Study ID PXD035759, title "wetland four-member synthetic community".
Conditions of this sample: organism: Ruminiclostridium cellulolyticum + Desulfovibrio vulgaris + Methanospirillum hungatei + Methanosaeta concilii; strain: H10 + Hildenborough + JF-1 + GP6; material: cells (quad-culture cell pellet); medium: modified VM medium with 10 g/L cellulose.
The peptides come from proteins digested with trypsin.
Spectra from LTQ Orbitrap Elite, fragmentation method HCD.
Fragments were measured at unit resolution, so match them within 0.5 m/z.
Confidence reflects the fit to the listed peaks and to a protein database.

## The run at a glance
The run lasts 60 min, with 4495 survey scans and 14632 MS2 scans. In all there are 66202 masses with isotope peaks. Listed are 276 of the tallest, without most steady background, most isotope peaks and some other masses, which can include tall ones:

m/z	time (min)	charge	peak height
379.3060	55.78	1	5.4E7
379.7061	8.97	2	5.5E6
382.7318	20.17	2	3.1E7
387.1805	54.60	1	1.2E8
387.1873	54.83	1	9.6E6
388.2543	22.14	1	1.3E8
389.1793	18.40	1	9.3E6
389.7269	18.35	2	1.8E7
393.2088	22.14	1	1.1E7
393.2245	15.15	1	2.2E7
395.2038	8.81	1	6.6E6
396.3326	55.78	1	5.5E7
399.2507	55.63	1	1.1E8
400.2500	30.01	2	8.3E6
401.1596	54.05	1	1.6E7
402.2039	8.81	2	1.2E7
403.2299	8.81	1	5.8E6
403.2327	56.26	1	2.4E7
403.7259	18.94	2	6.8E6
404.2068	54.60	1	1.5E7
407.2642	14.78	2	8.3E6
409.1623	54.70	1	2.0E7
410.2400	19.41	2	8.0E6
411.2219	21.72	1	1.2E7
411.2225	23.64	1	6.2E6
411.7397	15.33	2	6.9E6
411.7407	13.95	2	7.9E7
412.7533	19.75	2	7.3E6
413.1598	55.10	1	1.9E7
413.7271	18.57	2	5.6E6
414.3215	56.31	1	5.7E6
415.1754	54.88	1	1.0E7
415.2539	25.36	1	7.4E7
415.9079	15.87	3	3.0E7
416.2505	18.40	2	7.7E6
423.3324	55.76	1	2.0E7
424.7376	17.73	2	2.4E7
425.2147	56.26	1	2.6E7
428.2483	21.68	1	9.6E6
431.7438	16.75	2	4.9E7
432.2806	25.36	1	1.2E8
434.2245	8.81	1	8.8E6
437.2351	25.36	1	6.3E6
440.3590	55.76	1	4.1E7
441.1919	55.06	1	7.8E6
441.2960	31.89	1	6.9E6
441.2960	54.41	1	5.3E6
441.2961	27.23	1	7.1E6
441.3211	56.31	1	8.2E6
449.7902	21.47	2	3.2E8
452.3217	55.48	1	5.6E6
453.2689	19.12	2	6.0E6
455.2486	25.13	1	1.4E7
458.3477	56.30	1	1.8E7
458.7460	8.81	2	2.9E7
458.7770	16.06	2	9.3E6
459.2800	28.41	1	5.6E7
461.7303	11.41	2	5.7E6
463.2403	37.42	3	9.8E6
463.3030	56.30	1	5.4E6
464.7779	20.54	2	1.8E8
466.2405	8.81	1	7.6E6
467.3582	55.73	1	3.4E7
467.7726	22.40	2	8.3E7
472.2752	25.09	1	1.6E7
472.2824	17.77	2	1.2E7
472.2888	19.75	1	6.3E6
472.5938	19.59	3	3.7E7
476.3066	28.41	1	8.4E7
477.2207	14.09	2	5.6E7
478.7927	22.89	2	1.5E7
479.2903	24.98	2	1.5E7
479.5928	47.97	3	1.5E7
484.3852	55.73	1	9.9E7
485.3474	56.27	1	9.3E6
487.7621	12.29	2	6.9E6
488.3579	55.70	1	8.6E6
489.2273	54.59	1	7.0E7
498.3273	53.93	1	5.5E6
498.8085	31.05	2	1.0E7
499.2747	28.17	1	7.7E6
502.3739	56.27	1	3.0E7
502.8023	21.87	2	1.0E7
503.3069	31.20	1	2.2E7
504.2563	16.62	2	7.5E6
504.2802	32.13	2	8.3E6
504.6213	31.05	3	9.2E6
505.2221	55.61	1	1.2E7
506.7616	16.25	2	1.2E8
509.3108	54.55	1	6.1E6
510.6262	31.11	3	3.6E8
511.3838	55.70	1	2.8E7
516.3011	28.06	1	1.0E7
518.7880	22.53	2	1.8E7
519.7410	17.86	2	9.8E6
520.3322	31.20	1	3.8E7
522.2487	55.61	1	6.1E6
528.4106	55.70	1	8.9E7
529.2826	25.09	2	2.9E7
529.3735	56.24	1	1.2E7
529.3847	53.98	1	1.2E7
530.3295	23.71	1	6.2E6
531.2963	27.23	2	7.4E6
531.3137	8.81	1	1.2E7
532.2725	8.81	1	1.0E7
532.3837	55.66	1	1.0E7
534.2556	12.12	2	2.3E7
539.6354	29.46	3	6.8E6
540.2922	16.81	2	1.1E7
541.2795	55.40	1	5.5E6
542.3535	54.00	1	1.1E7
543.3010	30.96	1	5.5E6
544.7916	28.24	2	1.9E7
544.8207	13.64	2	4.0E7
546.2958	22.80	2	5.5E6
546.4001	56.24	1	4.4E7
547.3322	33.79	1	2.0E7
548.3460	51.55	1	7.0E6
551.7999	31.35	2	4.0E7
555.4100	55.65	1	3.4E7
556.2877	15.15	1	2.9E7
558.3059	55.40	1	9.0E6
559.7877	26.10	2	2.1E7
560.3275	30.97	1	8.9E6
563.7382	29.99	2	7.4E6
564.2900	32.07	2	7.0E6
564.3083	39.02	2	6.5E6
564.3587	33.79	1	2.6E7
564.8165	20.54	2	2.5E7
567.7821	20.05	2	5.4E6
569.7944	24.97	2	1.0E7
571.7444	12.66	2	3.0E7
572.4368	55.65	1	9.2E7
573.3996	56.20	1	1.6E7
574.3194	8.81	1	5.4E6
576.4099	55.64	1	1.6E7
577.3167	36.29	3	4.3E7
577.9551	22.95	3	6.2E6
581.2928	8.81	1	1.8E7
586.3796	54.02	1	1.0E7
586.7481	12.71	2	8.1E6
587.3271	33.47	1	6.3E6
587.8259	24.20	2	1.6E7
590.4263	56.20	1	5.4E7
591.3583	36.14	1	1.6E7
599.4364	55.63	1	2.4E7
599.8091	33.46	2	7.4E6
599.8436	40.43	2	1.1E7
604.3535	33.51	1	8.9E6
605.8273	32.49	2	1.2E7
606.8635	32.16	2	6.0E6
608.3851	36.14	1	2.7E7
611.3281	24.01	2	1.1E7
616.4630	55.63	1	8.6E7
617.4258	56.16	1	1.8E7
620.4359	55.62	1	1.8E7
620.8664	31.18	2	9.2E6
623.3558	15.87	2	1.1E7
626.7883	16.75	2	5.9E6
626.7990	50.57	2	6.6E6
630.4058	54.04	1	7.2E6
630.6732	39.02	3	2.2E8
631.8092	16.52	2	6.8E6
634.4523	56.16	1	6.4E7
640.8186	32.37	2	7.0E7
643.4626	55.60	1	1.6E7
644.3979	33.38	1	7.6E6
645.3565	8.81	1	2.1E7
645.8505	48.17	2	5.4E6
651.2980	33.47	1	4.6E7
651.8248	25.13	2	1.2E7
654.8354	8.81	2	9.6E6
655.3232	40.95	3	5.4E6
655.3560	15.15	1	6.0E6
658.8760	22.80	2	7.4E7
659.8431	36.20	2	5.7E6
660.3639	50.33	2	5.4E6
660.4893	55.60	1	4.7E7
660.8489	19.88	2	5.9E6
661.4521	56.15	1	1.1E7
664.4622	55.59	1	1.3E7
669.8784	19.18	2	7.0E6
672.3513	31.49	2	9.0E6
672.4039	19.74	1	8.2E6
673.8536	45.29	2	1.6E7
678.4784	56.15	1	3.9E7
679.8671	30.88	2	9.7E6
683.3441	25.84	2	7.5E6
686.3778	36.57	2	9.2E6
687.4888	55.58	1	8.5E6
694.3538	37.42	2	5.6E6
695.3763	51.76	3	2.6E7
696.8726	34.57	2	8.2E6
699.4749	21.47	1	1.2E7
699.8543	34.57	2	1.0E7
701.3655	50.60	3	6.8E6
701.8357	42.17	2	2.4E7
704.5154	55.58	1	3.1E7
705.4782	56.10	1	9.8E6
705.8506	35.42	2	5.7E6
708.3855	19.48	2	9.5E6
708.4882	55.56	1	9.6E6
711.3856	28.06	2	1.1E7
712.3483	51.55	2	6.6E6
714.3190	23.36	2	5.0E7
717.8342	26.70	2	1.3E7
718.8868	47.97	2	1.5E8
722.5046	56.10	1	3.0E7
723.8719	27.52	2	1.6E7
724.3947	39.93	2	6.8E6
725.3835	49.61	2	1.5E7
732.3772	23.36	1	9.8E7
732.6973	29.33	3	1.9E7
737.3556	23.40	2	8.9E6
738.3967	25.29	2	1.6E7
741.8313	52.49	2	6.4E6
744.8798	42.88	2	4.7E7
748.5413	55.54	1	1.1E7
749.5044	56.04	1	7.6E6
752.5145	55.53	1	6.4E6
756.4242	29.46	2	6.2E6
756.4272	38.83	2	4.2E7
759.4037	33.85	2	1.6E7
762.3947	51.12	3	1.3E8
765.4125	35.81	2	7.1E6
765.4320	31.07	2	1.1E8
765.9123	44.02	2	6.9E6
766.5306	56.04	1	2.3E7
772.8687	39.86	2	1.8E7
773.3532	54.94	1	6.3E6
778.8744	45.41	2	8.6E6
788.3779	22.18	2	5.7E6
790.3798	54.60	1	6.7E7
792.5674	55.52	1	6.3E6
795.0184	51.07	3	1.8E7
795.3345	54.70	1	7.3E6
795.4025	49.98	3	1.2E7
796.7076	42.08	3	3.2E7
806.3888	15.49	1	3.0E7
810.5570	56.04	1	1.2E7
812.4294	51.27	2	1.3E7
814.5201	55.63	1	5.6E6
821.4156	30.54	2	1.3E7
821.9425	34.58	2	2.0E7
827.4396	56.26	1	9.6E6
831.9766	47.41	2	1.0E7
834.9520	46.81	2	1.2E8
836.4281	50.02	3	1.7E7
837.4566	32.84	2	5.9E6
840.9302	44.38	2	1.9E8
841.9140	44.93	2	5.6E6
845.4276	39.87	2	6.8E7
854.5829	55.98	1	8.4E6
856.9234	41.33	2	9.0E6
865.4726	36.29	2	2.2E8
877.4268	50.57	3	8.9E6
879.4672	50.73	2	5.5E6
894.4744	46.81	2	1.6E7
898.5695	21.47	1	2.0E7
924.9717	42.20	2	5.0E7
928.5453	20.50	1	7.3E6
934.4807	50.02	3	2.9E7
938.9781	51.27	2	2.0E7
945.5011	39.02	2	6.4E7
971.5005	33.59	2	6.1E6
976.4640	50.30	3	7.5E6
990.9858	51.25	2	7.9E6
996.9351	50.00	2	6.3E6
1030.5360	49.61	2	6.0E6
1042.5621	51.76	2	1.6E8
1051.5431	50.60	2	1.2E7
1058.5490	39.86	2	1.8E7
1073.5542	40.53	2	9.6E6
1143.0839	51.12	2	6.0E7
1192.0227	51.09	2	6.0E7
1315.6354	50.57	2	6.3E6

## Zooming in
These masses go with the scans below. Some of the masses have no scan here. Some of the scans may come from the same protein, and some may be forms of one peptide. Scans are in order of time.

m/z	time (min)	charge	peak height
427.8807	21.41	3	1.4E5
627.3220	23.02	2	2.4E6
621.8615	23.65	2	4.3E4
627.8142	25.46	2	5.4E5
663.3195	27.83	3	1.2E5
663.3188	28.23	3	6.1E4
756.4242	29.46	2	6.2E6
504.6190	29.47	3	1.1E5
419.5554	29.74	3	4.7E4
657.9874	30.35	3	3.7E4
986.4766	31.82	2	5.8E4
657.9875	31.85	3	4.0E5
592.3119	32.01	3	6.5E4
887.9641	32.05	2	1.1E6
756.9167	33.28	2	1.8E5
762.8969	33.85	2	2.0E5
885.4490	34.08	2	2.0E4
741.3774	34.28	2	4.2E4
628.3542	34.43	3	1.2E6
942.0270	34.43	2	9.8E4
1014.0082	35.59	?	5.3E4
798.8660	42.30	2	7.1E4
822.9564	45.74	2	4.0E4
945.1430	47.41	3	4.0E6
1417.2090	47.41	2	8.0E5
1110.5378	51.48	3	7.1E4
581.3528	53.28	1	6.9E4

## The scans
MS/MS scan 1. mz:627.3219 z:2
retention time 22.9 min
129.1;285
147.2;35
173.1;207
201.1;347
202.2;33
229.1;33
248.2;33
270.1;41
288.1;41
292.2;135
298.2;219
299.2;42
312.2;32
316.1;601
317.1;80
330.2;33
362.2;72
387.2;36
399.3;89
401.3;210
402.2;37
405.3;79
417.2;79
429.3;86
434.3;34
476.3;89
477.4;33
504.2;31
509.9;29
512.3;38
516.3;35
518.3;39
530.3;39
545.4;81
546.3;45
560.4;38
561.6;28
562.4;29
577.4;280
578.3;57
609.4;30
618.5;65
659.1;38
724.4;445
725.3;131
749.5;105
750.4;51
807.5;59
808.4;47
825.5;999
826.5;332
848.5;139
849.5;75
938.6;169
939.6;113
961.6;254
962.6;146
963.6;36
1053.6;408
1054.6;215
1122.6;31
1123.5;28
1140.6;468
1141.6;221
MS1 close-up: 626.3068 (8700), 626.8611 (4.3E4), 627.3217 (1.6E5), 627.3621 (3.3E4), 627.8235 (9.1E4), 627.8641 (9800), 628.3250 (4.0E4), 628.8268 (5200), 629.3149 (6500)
Peak annotations:
129.1,y1-H2O+
147.2,y1+
173.1,a2+
201.1,b2+
298.2,b3-H2O+
316.1,b3+
362.2,y4+
401.3,a4+
429.3,b4+
476.3,y5+
477.4,y5+ M+1
512.3,b5-H2O+
530.3,b5+
560.4,y6-NH3+
577.4,y6+
578.3,y6+ M+1
618.5,precursor-H2O++
724.4,y7+
725.3,y7+ M+1
807.5,y8-H2O+
825.5,y8+
826.5,y8+ M+1
938.6,y9+
939.6,y9+ M+1
1053.6,y10+
1054.6,y10+ M+1
1122.6,y11-H2O+
1140.6,y11+
1141.6,y11+ M+1
Possible sequences:
1. ISDITFTNGSAK (confident)

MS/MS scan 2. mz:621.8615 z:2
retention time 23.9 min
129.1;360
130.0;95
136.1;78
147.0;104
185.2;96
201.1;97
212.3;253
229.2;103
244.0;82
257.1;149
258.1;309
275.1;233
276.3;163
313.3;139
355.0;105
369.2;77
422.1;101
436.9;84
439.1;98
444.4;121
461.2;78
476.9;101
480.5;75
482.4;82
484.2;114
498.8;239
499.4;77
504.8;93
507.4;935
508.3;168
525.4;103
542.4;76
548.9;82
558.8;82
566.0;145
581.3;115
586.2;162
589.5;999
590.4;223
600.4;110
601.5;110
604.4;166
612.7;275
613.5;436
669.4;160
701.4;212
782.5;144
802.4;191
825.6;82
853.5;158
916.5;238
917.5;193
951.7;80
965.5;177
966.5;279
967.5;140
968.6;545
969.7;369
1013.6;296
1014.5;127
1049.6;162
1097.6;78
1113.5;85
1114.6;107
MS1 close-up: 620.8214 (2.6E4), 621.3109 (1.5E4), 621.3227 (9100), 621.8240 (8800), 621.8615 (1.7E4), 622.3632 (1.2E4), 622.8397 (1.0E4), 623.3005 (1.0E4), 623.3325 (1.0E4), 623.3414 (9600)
Peak annotations:
129.1,a1+
147.0,y1+
257.1,y2-H2O+
258.1,y2-NH3+
275.1,y2+
436.9,y8++
461.2,y4+
484.2,b4+
669.4,b6+
782.5,b7+
853.5,b8+
968.6,b9+
969.7,b9+ M+1
Possible sequences:
1. RLTIGQIADQK (fairly confident)

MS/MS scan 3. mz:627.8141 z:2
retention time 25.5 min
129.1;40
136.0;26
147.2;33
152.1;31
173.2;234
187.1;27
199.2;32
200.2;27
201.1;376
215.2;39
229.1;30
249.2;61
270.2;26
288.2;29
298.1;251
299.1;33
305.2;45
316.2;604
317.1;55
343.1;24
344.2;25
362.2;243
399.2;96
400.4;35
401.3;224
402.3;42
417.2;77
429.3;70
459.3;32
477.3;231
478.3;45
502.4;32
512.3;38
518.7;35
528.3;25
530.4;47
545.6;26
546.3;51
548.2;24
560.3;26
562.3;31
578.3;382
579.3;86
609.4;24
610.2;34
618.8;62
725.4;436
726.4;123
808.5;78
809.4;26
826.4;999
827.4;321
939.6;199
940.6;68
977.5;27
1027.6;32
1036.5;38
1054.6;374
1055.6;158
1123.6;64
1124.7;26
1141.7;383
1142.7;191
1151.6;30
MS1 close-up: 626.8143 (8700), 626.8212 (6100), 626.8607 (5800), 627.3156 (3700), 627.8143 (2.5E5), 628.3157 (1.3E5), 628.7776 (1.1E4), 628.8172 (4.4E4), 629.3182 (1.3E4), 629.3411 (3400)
Relative to scan 1, this peptide measures about 0.98 Da heavier. Shared peaks include that scan's b2+, b3+, b4+, b5+, y1+ and y4+.
Peak annotations:
129.1,y1-H2O+
147.2,y1+
173.2,a2+
201.1,b2+
298.1,b3-H2O+
305.2,y3+
316.2,b3+
344.2,y4-H2O+
362.2,y4+
401.3,a4+
429.3,b4+
459.3,y5-H2O+
477.3,y5+
478.3,y5+ M+1
502.4,a5+
512.3,b5-H2O+
530.4,b5+
560.3,y6-H2O+
578.3,y6+
579.3,y6+ M+1
725.4,y7+
726.4,y7+ M+1
808.5,y8-H2O+
826.4,y8+
827.4,y8+ M+1
939.6,y9+
940.6,y9+ M+1
1036.5,y10-H2O+
1054.6,y10+
1055.6,y10+ M+1
1123.6,y11-H2O+
1124.7,y11-H2O+ M+1
1141.7,y11+
1142.7,y11+ M+1
Possible sequences:
1. ISDITFTN(deam)GSAK (confident)

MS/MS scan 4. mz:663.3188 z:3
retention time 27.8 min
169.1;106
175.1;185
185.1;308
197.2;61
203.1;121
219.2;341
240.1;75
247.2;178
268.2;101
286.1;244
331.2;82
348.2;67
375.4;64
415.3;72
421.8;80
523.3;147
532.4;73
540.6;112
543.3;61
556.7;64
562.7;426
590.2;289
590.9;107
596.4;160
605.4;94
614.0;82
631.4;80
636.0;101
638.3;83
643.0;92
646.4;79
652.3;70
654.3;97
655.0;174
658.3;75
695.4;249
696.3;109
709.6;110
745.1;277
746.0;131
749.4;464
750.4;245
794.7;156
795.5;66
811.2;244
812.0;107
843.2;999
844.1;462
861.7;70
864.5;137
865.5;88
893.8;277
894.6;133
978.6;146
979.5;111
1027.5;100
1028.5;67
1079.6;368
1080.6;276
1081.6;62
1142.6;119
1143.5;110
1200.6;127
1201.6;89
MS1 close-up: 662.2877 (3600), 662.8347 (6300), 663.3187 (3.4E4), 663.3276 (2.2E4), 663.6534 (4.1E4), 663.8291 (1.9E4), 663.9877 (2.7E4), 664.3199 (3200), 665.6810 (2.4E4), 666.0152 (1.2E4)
Peak annotations:
175.1,a2+
185.1,b2-H2O+
203.1,b2+
286.1,b3-H2O+ or b6++
421.8,y8++
523.3,y5+
543.3,a6+
562.7,y17+++ or y12-H2O++
636.0,y13++
638.3,y6+
695.4,y7+
696.3,y7+ M+1
709.6,y14++
745.1,y15++
794.7,y16++
843.2,y17++
893.8,y18++
1027.5,y11+
1028.5,y11+ M+1
1142.6,y12+
Possible sequences:
1. TTTPVAFKDGGAFGDGTM(ox)AK (confident)

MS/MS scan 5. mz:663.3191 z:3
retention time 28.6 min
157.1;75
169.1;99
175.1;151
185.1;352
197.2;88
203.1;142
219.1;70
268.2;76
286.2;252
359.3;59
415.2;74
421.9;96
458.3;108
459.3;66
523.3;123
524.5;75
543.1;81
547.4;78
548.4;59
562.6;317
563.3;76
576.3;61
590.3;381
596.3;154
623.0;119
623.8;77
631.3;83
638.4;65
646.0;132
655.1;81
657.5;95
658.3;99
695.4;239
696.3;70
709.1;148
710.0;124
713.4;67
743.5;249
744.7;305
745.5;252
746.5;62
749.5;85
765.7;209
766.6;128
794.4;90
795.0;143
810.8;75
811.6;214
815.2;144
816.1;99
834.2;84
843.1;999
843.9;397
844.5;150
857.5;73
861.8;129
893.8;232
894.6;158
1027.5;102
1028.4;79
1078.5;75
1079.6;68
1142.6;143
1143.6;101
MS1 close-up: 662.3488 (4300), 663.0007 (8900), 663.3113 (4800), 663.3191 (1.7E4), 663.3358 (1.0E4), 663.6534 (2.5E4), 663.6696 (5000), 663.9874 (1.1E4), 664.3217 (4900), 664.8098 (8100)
The same precursor as scan 4. Recurring here: scan 4's y7+, y8++, y11+, y12+, y15++, y16++, y17++ and y18++.
Peak annotations:
175.1,a2+
185.1,b2-H2O+
203.1,b2+
421.9,y8++
523.3,y5+
562.6,y17+++
596.3,y18+++
638.4,y6+
657.5,precursor-H2O+++
695.4,y7+
696.3,y7+ M+1
744.7,y15++
794.4,y16++
843.1,y17++
893.8,y18++
1027.5,y11+
1028.4,y11+ M+1
1142.6,y12+
1143.6,y12+ M+1
Possible sequences:
1. TTTPVAFKDGGAFGDGTM(ox)AK (confident)

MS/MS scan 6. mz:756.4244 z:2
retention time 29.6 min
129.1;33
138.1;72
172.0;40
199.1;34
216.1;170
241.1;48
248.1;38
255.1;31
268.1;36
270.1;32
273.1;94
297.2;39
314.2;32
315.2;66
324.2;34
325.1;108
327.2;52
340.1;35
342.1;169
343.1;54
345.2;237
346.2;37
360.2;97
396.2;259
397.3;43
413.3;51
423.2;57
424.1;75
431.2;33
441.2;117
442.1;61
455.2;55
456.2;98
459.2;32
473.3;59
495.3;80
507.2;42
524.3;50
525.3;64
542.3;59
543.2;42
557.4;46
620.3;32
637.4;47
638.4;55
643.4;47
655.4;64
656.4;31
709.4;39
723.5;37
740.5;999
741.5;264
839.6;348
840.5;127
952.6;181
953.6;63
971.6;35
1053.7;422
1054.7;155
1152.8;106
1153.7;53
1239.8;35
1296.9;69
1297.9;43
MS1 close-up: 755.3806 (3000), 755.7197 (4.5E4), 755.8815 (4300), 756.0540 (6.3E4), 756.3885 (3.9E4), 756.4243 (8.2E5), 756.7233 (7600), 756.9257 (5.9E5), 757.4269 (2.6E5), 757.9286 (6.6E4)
Peak annotations:
129.1,y1-H2O+
199.1,b2-NH3+
216.1,b2+
248.1,y2+
255.1,b3-H2O+
273.1,b3+
327.2,y3-H2O+
342.1,b4-H2O+
345.2,y3+
360.2,b4+
431.2,a5+
441.2,b5-H2O+
455.2,y4-H2O+
456.2,y4-NH3+
459.2,b5+
473.3,y4+
542.3,b6-H2O+
643.4,y6+
655.4,b7-H2O+
740.5,y7+
741.5,y7+ M+1
839.6,y8+
840.5,y8+ M+1
952.6,y9+
953.6,y9+ M+1
1053.7,y10+
1054.7,y10+ M+1
1152.8,y11+
1153.7,y11+ M+1
1239.8,y12+
1296.9,y13+
1297.9,y13+ M+1
Possible sequences:
1. TNGSVTIVPGIQPTK (confident)

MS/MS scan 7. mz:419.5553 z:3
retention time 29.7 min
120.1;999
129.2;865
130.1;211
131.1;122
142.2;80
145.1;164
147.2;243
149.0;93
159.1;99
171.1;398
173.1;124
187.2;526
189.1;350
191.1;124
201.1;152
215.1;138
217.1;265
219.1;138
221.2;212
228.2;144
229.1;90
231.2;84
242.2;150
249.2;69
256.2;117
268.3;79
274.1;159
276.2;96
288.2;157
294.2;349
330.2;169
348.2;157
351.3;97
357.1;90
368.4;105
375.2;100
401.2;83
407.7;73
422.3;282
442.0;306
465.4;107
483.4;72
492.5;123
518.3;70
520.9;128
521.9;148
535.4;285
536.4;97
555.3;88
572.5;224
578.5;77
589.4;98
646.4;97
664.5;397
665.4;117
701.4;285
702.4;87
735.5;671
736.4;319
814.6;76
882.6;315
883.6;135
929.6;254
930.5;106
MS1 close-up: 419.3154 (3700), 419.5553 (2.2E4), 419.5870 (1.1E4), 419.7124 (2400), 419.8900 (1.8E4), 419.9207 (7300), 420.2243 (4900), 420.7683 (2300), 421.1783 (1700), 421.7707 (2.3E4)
Peak annotations:
120.1,immonium F
129.2,y1-H2O+
147.2,y1+
189.1,a2+
217.1,b2+
256.2,b3-H2O+
268.3,y4++
274.1,b3+
276.2,y2-H2O+
288.2,b6-H2O++
294.2,y2+
357.1,b4-H2O+
368.4,y6++
375.2,b4+
422.3,y3+
442.0,y7++
483.4,y8-H2O++
492.5,y8++
518.3,y4-NH3+
520.9,y9++
535.4,y4+
536.4,y4+ M+1
578.5,y10++
646.4,y5-H2O+
664.5,y5+
665.4,y5+ M+1
735.5,y6+
736.4,y6+ M+1
882.6,y7+
883.6,y7+ M+1
Possible sequences:
1. TDGTFAEIKFK (confident)

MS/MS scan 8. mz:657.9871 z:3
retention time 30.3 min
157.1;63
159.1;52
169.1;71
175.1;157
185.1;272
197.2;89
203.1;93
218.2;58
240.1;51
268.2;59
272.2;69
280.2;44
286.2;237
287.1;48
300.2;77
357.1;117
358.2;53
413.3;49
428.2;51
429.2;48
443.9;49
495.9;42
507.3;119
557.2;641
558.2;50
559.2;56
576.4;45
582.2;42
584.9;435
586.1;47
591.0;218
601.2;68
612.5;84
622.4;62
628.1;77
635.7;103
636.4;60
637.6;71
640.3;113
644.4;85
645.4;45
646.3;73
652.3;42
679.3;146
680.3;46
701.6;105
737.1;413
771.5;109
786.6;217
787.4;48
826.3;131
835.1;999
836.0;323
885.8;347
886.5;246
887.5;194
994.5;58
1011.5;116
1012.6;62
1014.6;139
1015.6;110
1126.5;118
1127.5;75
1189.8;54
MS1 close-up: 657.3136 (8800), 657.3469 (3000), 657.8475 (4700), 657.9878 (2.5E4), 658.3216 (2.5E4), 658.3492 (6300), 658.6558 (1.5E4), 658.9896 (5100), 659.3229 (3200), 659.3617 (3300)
Compared with scan 4, this peptide measures about 16.00 Da lighter. Shared peaks include scan 4's b2+. Moved by the same mass: scan 4's y5+ to 507.3, y6+ to 622.4, y7+ to 679.3, y11+ to 1011.5, y12+ to 1126.5.
Peak annotations:
175.1,a2+ or y3++
185.1,b2-H2O+
203.1,b2+
218.2,y2+
286.2,b3-H2O+
507.3,y5+
557.2,y17+++
591.0,y18+++
622.4,y6+
628.1,y13++
679.3,y7+
680.3,y7+ M+1
701.6,y14++
737.1,y15++
786.6,y16++
826.3,y8+ or y17-H2O++
835.1,y17++
885.8,y18++
1011.5,y11+
1012.6,y11+ M+1
1126.5,y12+
1127.5,y12+ M+1
Possible sequences:
1. TTTPVAFKDGGAFGDGTMAK (confident)

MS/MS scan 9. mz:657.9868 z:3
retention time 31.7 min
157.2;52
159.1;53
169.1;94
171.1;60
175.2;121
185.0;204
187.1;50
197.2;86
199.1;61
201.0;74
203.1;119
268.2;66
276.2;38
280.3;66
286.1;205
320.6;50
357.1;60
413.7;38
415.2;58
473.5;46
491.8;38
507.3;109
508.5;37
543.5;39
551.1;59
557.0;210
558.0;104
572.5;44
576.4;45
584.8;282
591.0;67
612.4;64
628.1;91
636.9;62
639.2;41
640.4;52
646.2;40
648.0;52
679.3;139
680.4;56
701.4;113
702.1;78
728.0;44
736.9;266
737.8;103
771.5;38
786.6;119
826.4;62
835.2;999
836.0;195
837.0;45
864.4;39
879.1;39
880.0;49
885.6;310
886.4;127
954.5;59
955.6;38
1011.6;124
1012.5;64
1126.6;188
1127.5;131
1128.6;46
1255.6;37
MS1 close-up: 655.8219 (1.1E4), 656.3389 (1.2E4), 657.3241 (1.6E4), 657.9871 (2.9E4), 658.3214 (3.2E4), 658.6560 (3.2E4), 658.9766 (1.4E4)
The same precursor as scan 8. Recurring here: scan 8's y12+, y13++, y14++, y15++, y16++, y17++, y17+++ and y18++.
Peak annotations:
175.2,a2+ or y3++
203.1,b2+
276.2,a3+
286.1,b3-H2O+
507.3,y5+
508.5,y5+ M+1
557.0,y17+++
628.1,y13++
679.3,y7+
680.4,y7+ M+1
701.4,y14++
736.9,y15++
786.6,y16++
826.4,y8+
835.2,y17++
885.6,y18++
954.5,y10+
955.6,y10+ M+1
1011.6,y11+
1012.5,y11+ M+1
1126.6,y12+
1127.5,y12+ M+1
Possible sequences:
1. TTTPVAFKDGGAFGDGTMAK (confident)

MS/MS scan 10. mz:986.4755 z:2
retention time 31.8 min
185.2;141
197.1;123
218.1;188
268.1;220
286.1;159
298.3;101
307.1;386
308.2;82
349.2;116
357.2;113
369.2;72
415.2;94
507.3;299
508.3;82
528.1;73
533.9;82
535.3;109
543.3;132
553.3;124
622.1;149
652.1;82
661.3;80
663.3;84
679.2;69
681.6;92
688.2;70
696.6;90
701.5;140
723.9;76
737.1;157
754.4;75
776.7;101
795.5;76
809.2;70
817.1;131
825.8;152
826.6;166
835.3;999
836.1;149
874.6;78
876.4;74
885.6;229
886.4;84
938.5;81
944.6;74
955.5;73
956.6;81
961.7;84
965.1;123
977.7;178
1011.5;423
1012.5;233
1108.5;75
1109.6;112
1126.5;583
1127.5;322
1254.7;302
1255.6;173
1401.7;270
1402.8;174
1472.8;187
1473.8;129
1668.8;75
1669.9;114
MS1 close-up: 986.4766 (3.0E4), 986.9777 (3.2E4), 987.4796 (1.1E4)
The same neutral mass as scan 9, at another charge and at about the same time. The peaks in common include that scan's y7+, y8+, y11+, y12+, y14++, y15++, y17++ and y18++.
Peak annotations:
185.2,b2-H2O+
218.1,y2+
286.1,b3-H2O+
349.2,y3+
507.3,y5+
508.3,y5+ M+1
543.3,a6+
553.3,b6-H2O+
679.2,y7+
701.5,y14++
737.1,y15++
809.2,y8-NH3+
826.6,y8+
835.3,y17++
876.4,y18-H2O++
885.6,y18++
944.6,b9-NH3+
961.7,b9+
977.7,precursor-H2O++
1011.5,y11+
1012.5,y11+ M+1
1108.5,y12-H2O+
1109.6,y12-NH3+
1126.5,y12+
1127.5,y12+ M+1
1254.7,y13+
1255.6,y13+ M+1
1401.7,y14+
1402.8,y14+ M+1
1472.8,y15+
1473.8,y15+ M+1
1668.8,y17+
Possible sequences:
1. TTTPVAFKDGGAFGDGTMAK (confident)

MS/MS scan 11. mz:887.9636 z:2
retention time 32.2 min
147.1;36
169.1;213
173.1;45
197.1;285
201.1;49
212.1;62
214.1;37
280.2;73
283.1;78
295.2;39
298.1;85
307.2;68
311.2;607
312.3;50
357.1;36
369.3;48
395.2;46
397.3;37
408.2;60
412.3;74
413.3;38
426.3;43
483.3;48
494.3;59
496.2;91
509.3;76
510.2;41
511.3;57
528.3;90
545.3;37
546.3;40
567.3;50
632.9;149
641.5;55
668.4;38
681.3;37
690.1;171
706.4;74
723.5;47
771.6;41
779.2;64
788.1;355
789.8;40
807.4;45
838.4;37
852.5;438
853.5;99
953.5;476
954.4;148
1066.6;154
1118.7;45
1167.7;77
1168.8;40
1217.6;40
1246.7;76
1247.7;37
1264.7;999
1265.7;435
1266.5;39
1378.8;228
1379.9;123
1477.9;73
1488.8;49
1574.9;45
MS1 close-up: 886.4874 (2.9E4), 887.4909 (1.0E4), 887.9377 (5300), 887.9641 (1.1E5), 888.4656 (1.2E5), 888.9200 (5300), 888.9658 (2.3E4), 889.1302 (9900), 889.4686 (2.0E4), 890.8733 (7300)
Peak annotations:
147.1,y1+
173.1,a2+
201.1,b2+
280.2,b3-H2O+
298.1,b3+
369.3,a4+
397.3,b4+
483.3,a5+
494.3,b5-NH3+
496.2,y4+
511.3,b5+
567.3,y5+
632.9,y12++
668.4,y6+
690.1,y13++
788.1,y15++
838.4,y16++
852.5,y8+
853.5,y8+ M+1
953.5,y9+
954.4,y9+ M+1
1066.6,y10+
1167.7,y11+
1168.8,y11+ M+1
1246.7,y12-H2O+
1264.7,y12+
1265.7,y12+ M+1
1378.8,y13+
1379.9,y13+ M+1
1477.9,y14+
1574.9,y15+
Possible sequences:
1. VTPVNPTITPSTASFDK (confident)

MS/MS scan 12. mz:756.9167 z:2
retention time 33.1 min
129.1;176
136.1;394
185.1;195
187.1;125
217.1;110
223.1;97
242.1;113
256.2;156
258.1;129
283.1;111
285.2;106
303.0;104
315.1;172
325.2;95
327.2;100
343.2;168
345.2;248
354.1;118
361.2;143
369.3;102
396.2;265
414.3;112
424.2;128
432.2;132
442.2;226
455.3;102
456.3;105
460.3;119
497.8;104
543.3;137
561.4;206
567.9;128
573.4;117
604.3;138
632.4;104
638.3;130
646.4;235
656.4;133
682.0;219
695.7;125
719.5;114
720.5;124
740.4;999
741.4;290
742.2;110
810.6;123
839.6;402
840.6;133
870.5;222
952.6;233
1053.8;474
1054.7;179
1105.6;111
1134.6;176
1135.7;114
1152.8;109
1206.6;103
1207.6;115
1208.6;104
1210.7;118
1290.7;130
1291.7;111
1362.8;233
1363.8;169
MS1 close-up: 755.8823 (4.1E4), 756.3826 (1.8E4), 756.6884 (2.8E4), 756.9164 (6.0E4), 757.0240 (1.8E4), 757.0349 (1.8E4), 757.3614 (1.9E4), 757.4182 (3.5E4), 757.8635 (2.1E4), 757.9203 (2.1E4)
Compared with scan 6, this peptide measures about 0.98 Da heavier. The peaks in common include scan 6's y3+, y7+, y8+, y9+, y10+ and y11+.
Peak annotations:
217.1,b2+
256.2,b3-H2O+
343.2,b4-H2O+
345.2,y3+
361.2,b4+
432.2,a5+
442.2,b5-H2O+
455.3,y4-H2O+
456.3,y4-NH3+
460.3,b5+
543.3,b6-H2O+
561.4,b6+
646.4,a7+
656.4,b7-H2O+
740.4,y7+
741.4,y7+ M+1
839.6,y8+
840.6,y8+ M+1
870.5,b9+
952.6,y9+
1053.8,y10+
1054.7,y10+ M+1
1152.8,y11+
Possible sequences:
1. TN(deam)GSVTIVPGIQPTK (confident)

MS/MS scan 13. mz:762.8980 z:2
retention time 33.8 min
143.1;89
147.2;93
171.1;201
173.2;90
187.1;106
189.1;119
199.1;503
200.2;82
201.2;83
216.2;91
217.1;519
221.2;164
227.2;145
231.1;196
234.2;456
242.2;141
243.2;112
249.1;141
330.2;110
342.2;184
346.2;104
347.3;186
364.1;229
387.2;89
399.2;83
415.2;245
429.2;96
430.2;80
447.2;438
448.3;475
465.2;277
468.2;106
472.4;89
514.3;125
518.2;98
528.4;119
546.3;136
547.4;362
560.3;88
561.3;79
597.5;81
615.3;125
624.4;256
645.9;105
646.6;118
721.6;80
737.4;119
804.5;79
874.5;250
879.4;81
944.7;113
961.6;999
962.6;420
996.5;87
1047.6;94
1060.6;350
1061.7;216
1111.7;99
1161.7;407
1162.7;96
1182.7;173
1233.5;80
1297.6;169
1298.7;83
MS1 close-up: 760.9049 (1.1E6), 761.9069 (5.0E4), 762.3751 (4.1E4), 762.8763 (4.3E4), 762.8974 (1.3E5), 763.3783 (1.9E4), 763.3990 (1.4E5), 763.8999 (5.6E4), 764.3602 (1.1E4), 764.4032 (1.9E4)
Peak annotations:
147.2,y1+
189.1,a2+
199.1,b2-H2O+
216.2,y2-H2O+
217.1,b2+
234.2,y2+
346.2,b3-H2O+
347.3,y3+
364.1,b3+
447.2,b4-H2O+
448.3,y4+
465.2,b4+
546.3,b5-H2O+
547.4,y5+
737.4,a7+
874.5,y8+
879.4,b8+
961.6,y9+
962.6,y9+ M+1
1060.6,y10+
1061.7,y10+ M+1
1161.7,y11+
1162.7,y11+ M+1
Possible sequences:
1. TDFTVSNNVVTISK (confident)

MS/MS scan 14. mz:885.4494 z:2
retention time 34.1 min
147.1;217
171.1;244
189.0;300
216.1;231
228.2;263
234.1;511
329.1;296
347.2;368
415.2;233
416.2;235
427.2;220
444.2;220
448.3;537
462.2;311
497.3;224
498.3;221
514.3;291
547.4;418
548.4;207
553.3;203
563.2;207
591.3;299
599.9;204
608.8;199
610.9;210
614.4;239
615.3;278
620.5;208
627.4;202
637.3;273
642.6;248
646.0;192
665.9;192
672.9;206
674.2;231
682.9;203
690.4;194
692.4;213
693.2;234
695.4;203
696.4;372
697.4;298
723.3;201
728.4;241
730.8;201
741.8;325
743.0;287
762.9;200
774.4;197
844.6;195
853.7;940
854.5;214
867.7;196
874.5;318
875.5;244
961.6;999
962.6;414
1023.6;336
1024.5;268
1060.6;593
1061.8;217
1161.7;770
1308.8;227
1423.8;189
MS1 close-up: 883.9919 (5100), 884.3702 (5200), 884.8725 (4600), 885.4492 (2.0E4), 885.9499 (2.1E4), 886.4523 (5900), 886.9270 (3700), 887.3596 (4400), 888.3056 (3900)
Against scan 13, the neutral mass is about 245.10 Da heavier. Recurring here: that scan's y2+, y3+, y4+, y5+, y8+, y9+, y10+ and y11+. Shifted by that mass: scan 13's b2+ to 462.2 (b5+ here).
Peak annotations:
147.1,y1+
171.1,b2-H2O+
189.0,b2+
216.1,y2-H2O+
228.2,b3-H2O+
234.1,y2+
329.1,b4-H2O+
347.2,y3+
444.2,b5-H2O+
448.3,y4+
462.2,b5+
547.4,y5+
591.3,b6-H2O+
646.0,y12-H2O++
692.4,b7-H2O+
762.9,y14++
874.5,y8+
961.6,y9+
962.6,y9+ M+1
1060.6,y10+
1061.8,y10+ M+1
1161.7,y11+
1308.8,y12+
1423.8,y13+
Possible sequences:
1. TSGTDFTVSNNVVTISK (confident)

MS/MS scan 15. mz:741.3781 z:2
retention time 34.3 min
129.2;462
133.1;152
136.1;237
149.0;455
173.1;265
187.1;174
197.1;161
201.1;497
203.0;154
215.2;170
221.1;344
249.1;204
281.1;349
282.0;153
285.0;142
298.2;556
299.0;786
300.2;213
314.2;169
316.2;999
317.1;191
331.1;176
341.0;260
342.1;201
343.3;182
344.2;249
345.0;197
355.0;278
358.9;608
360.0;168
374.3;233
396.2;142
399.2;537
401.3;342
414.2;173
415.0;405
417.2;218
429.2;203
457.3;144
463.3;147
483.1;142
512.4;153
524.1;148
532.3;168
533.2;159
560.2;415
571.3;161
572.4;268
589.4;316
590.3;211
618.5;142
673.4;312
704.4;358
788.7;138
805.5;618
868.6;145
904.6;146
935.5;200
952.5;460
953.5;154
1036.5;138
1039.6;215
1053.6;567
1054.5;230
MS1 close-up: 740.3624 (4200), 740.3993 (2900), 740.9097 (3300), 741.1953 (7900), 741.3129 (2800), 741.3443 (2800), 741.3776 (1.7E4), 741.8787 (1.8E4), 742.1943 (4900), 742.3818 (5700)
Relative to scan 3, this peptide measures about 227.13 Da heavier. Shared peaks include scan 3's b2+, b3+ and b4+. Moved by the same mass: that scan's y1+ to 374.3 (y3+ here), y3+ to 532.3 (y5+ here), y4+ to 589.4 (y6+ here), y5+ to 704.4 (y7+ here), y6+ to 805.5 (y8+ here).
Peak annotations:
133.1,y1+
173.1,a2+
201.1,b2+
298.2,b3-H2O+
316.2,b3+
374.3,y3+
401.3,a4+
429.2,b4+
512.4,b5-H2O+
532.3,y5+
571.3,y6-H2O+
589.4,y6+
704.4,y7+
805.5,y8+
935.5,y9-NH3+
952.5,y9+
953.5,y9+ M+1
1036.5,y10-NH3+
1053.6,y10+
1054.5,y10+ M+1
Possible sequences:
1. ISDITFTN(deam)GSAKLN (confident)

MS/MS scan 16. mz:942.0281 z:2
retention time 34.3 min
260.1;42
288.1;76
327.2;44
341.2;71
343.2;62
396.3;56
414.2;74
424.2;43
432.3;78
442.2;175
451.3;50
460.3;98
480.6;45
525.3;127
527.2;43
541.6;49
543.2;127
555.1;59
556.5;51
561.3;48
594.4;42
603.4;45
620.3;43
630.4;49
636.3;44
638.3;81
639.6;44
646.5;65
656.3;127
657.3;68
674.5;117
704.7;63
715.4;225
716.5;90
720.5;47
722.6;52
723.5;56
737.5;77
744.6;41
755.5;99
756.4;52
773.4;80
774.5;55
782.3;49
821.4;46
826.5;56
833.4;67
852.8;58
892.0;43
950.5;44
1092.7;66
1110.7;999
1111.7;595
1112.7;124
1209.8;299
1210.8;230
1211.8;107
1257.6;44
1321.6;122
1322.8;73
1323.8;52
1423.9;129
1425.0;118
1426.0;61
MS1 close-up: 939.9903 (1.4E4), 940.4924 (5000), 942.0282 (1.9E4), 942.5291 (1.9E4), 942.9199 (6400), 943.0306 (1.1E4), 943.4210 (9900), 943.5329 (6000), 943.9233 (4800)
Relative to scan 12, this peptide measures about 370.22 Da heavier. Recurring here: scan 12's b5+ and b6+. Shifted by that mass: scan 12's y3+ to 715.4 (y6+ here), y7+ to 1110.7 (y10+ here), y8+ to 1209.8 (y11+ here), y10+ to 1423.9 (y13+ here).
Peak annotations:
343.2,b4-H2O+
432.3,a5+
442.2,b5-H2O+
460.3,b5+
543.2,b6-H2O+
561.3,b6+
646.5,a7+
656.3,b7-H2O+
674.5,b7+
715.4,y6+
716.5,y6+ M+1
755.5,b8-H2O+
773.4,b8+
826.5,y7-NH3+
1092.7,y10-H2O+
1110.7,y10+
1111.7,y10+ M+1
1209.8,y11+
1210.8,y11+ M+1
1423.9,y13+
1425.0,y13+ M+1
Possible sequences:
1. TN(deam)GSVTIVPGIQPTKELK (fairly confident)

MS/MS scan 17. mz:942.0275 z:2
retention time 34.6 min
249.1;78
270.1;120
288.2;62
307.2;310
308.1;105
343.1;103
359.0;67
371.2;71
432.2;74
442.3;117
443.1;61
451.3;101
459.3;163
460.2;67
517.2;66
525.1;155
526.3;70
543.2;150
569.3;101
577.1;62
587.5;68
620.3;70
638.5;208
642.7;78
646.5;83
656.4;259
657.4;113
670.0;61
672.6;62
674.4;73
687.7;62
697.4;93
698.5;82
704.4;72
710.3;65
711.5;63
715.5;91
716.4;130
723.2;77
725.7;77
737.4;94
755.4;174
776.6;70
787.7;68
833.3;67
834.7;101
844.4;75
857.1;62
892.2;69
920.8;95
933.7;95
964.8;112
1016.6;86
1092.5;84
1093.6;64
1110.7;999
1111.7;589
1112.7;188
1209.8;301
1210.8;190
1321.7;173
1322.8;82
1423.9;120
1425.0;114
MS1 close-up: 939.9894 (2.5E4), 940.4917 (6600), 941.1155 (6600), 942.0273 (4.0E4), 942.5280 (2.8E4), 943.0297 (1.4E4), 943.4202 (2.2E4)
The same precursor as scan 16 and at about the same time. The peaks in common include scan 16's b7+, y6+, y10+, y11+ and y13+.
Peak annotations:
343.1,b4-H2O+
371.2,y3-H2O+
432.2,a5+
442.3,b5-H2O+
517.2,y4+
543.2,b6-H2O+
646.5,a7+
656.4,b7-H2O+
674.4,b7+
697.4,y6-H2O+
715.5,y6+
755.4,b8-H2O+
1110.7,y10+
1111.7,y10+ M+1
1209.8,y11+
1210.8,y11+ M+1
1423.9,y13+
1425.0,y13+ M+1
Possible sequences:
1. TN(deam)GSVTIVPGIQPTKELK (leaning)

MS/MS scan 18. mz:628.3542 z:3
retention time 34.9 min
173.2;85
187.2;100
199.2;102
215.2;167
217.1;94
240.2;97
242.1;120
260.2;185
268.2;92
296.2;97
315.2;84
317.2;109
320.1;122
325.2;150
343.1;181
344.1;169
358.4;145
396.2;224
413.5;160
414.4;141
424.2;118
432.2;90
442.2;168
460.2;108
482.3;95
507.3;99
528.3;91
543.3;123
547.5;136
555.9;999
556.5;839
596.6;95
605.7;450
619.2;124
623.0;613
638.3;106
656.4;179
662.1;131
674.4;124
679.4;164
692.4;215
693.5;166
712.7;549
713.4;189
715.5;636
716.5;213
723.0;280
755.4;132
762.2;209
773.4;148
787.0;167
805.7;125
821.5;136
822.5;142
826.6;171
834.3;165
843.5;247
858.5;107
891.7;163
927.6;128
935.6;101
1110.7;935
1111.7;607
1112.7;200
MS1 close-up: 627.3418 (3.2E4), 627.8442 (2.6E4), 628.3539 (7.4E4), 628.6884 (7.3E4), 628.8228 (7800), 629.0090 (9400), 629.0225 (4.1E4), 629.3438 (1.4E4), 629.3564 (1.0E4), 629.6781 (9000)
The same neutral mass as scan 16, at another charge. Recurring here: scan 16's b5+, b7+, b8+, y6+ and y10+.
Peak annotations:
199.2,b2-H2O+
217.1,b2+
260.2,y2+
343.1,b4-H2O+
358.4,y6++
442.2,b5-H2O+
460.2,b5+
507.3,y9++
543.3,b6-H2O+
555.9,y10++
605.7,y11++
656.4,b7-H2O+
662.1,y12++
674.4,b7+
712.7,y13++
715.5,y6+
716.5,y6+ M+1
755.4,b8-H2O+
762.2,y14++
773.4,b8+
805.7,y15++
834.3,y16++
843.5,y7+
891.7,y17++
927.6,b10+
1110.7,y10+
1111.7,y10+ M+1
Possible sequences:
1. TN(deam)GSVTIVPGIQPTKELK (fairly confident)

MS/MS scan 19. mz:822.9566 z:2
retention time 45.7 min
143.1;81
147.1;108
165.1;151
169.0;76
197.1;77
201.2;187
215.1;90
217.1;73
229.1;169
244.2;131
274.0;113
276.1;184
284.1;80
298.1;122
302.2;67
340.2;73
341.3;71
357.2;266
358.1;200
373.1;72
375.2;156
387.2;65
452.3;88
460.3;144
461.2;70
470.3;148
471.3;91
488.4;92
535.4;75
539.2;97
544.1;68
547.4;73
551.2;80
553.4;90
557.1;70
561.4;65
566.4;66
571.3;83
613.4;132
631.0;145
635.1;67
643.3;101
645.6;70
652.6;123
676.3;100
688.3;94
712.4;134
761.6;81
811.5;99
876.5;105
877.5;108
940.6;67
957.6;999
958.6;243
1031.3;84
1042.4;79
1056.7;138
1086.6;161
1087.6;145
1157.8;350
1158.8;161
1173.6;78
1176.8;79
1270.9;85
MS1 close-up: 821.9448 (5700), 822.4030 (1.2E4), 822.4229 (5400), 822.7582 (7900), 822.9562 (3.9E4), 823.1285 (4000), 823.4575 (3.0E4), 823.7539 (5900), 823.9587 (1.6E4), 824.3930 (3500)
Peak annotations:
147.1,y1+
229.1,y2-NH3+
274.0,b3+
357.2,b4-H2O+
375.2,b4+
460.3,y4+
470.3,b5-H2O+ or y9-H2O++
488.4,b5+
547.4,y5+
561.4,a6+
571.3,b6-H2O+
688.3,b7+
761.6,y7+
940.6,y9-NH3+
957.6,y9+
958.6,y9+ M+1
1056.7,y10+
1157.8,y11+
1158.8,y11+ M+1
1270.9,y12+
Possible sequences:
1. TGDTITVPVTLSN(deam)VVK (fairly confident)

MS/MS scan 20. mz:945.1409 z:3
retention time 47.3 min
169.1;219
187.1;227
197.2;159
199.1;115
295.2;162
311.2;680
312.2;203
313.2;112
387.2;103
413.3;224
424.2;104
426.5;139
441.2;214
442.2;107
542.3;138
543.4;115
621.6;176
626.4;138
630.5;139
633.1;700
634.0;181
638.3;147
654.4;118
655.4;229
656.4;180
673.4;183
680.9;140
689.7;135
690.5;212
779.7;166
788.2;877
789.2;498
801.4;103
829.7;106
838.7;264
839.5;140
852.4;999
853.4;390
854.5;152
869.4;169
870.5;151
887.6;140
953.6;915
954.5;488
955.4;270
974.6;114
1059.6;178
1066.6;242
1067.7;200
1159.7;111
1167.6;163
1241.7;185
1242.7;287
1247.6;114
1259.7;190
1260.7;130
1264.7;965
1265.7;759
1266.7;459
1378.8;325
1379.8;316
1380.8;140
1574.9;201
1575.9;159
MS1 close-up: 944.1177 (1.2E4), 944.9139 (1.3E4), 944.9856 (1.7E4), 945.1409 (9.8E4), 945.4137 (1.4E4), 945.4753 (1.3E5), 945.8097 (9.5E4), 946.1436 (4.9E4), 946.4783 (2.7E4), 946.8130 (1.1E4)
Against scan 11, this peptide measures about 1058.49 Da heavier. The peaks in common include that scan's y10+, y11+, y12+, y12++, y13+, y15+, y15++ and y16++. Shifted by that mass: that scan's b2+ to 1259.7 (b13+ here).
Peak annotations:
199.1,b2-NH3+
441.2,b5-H2O+
542.3,b6-H2O+
630.5,b13++
633.1,y12++
655.4,b7-H2O+
673.4,b7+
788.2,y15++
829.7,y16-H2O++
838.7,y16++
852.4,y8+
853.4,y8+ M+1
869.4,b9-H2O+
887.6,b9+
953.6,y9+
954.5,y9+ M+1
1059.6,b11+
1066.6,y10+
1067.7,y10+ M+1
1167.6,y11+
1241.7,b13-H2O+
1242.7,b13-NH3+
1247.6,y12-NH3+
1259.7,b13+
1260.7,b13+ M+1
1264.7,y12+
1265.7,y12+ M+1
1378.8,y13+
1379.8,y13+ M+1
1574.9,y15+
1575.9,y15+ M+1
Possible sequences:
1. TNGSVTIDVGDVTPVNPTITPSTASFDK (fairly confident)

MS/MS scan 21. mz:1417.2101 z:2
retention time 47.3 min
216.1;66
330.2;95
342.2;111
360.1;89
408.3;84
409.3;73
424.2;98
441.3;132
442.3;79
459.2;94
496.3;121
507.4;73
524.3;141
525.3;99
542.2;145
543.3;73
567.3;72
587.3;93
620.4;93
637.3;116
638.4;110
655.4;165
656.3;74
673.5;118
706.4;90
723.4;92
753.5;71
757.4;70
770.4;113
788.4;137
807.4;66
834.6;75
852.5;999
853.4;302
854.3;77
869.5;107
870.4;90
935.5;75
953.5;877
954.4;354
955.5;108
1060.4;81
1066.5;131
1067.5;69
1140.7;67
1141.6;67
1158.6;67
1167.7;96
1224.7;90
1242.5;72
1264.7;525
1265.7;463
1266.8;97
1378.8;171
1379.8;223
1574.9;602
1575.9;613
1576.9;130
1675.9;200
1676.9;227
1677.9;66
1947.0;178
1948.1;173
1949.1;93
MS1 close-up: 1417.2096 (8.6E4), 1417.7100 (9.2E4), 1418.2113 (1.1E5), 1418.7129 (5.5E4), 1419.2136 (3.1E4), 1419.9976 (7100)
Same neutral mass as scan 20, at another charge and at about the same time. Recurring here: scan 20's b7+, y8+, y9+, y10+, y11+, y12+, y13+ and y15+.
Peak annotations:
216.1,b2+
342.2,b4-H2O+
360.1,b4+
409.3,y3+
441.3,b5-H2O+
459.2,b5+
496.3,y4+
542.2,b6-H2O+
567.3,y5+
655.4,b7-H2O+
673.5,b7+
770.4,b8-H2O+
788.4,b8+
834.6,y8-H2O+
852.5,y8+
853.4,y8+ M+1
869.5,b9-H2O+
935.5,y9-H2O+
953.5,y9+
954.4,y9+ M+1
1066.5,y10+
1067.5,y10+ M+1
1140.7,b12-H2O+
1141.6,b12-NH3+
1158.6,b12+
1167.7,y11+
1242.5,b13-NH3+
1264.7,y12+
1265.7,y12+ M+1
1378.8,y13+
1574.9,y15+
1575.9,y15+ M+1
1675.9,y16+
1676.9,y16+ M+1
1947.0,y19+
1948.1,y19+ M+1
Possible sequences:
1. TNGSVTIDVGDVTPVNPTITPSTASFDK (confident)

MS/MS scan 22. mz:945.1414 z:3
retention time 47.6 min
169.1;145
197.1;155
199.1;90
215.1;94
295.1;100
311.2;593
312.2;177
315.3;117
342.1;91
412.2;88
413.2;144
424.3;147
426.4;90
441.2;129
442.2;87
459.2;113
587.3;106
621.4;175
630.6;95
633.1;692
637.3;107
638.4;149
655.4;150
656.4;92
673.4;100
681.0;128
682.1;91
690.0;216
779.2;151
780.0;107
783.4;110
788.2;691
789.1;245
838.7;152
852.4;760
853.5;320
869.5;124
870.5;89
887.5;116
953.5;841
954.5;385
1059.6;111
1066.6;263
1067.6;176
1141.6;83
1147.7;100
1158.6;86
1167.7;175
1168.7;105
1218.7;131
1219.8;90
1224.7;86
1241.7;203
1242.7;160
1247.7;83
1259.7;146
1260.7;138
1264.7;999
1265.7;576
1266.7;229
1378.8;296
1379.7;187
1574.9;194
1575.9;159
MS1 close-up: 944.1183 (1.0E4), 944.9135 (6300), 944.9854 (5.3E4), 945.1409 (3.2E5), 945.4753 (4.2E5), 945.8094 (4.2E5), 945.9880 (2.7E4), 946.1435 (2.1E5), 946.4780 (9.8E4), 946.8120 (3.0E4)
Same precursor as scan 20 and at about the same time. Shared peaks include that scan's y10+, y11+, y12+, y12++, y13+, y15+, y15++ and y16++.
Peak annotations:
199.1,b2-NH3+
342.1,b4-H2O+
441.2,b5-H2O+
459.2,b5+
633.1,y12++
655.4,b7-H2O+
673.4,b7+
690.0,y13++
788.2,y15++
838.7,y16++
852.4,y8+
853.5,y8+ M+1
869.5,b9-H2O+
887.5,b9+
953.5,y9+
954.5,y9+ M+1
1059.6,b11+
1066.6,y10+
1067.6,y10+ M+1
1141.6,b12-NH3+
1158.6,b12+
1167.7,y11+
1168.7,y11+ M+1
1241.7,b13-H2O+
1247.7,y12-NH3+
1259.7,b13+
1260.7,b13+ M+1
1264.7,y12+
1265.7,y12+ M+1
1378.8,y13+
1379.7,y13+ M+1
1574.9,y15+
1575.9,y15+ M+1
Possible sequences:
1. TNGSVTIDVGDVTPVNPTITPSTASFDK (fairly confident)

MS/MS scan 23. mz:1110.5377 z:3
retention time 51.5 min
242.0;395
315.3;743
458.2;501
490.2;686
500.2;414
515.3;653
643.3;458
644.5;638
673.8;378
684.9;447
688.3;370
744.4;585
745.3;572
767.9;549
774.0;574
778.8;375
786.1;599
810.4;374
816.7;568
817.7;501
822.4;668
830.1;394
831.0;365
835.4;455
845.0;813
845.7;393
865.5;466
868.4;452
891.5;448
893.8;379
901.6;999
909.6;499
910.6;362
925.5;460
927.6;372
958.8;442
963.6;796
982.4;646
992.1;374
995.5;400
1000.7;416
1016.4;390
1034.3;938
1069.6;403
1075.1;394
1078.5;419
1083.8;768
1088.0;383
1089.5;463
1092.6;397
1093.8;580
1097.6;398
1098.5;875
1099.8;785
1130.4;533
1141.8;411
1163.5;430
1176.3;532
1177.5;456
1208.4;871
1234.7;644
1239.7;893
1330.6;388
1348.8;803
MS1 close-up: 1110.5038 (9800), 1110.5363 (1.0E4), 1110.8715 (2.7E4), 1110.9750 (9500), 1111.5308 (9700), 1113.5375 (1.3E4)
Peak annotations: no ion series assigned
Possible sequences: no reliable match

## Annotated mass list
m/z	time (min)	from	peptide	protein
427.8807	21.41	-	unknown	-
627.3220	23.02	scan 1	ISDITFTNGSAK	Cellulosome anchoring protein cohesin region (B8I7V0)
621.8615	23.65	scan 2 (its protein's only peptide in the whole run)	RLTIGQIADQK	SMC domain protein (B8I143) (rests on one peptide)
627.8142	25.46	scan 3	ISDITFTN(deam)GSAK	Cellulosome anchoring protein cohesin region (B8I7V0)
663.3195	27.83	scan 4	TTTPVAFKDGGAFGDGTM(ox)AK	Cellulosome anchoring protein cohesin region (B8I7V0)
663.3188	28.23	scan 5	TTTPVAFKDGGAFGDGTM(ox)AK	Cellulosome anchoring protein cohesin region (B8I7V0)
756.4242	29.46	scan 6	TNGSVTIVPGIQPTK	Cellulosome anchoring protein cohesin region (B8I7V0)
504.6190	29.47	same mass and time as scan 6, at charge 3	TNGSVTIVPGIQPTK	Cellulosome anchoring protein cohesin region (B8I7V0)
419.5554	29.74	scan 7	TDGTFAEIKFK	Cellulosome anchoring protein cohesin region (B8I7V0)
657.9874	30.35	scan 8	TTTPVAFKDGGAFGDGTMAK	Cellulosome anchoring protein cohesin region (B8I7V0)
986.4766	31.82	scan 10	TTTPVAFKDGGAFGDGTMAK	Cellulosome anchoring protein cohesin region (B8I7V0)
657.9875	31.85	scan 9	TTTPVAFKDGGAFGDGTMAK	Cellulosome anchoring protein cohesin region (B8I7V0)
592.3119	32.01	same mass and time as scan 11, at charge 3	VTPVNPTITPSTASFDK	Cellulosome anchoring protein cohesin region (B8I7V0)
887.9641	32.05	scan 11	VTPVNPTITPSTASFDK	Cellulosome anchoring protein cohesin region (B8I7V0)
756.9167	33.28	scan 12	TN(deam)GSVTIVPGIQPTK	Cellulosome anchoring protein cohesin region (B8I7V0)
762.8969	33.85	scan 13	TDFTVSNNVVTISK	Cellulosome anchoring protein cohesin region (B8I7V0)
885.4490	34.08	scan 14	TSGTDFTVSNNVVTISK	Cellulosome anchoring protein cohesin region (B8I7V0)
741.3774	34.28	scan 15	ISDITFTN(deam)GSAKLN	Cellulosome anchoring protein cohesin region (B8I7V0)
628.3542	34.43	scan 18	TN(deam)GSVTIVPGIQPTKELK	Cellulosome anchoring protein cohesin region (B8I7V0)
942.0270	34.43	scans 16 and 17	TN(deam)GSVTIVPGIQPTKELK	Cellulosome anchoring protein cohesin region (B8I7V0)
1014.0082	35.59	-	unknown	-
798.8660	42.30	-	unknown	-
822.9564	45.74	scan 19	TGDTITVPVTLSN(deam)VVK	Cellulosome anchoring protein cohesin region (B8I7V0)
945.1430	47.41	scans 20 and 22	TNGSVTIDVGDVTPVNPTITPSTASFDK	Cellulosome anchoring protein cohesin region (B8I7V0)
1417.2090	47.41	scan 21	TNGSVTIDVGDVTPVNPTITPSTASFDK	Cellulosome anchoring protein cohesin region (B8I7V0)
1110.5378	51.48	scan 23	unknown	-
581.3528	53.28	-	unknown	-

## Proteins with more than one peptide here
- Scans 1, 3, 4, 5, 6, 7, 8, 9, 10, 11, 12, 13, 14, 15, 16, 18, 19, 20, 21 and 22: 11 peptides of Cellulosome anchoring protein cohesin region (Ccel_0728, B8I7V0). These scans cover residues 860-877, 1257-1267, 1275-1294, 1301-1328, 1352-1368, 1418-1433 and 1533-1546 of its 1546 residues. Scan 17 may belong here too.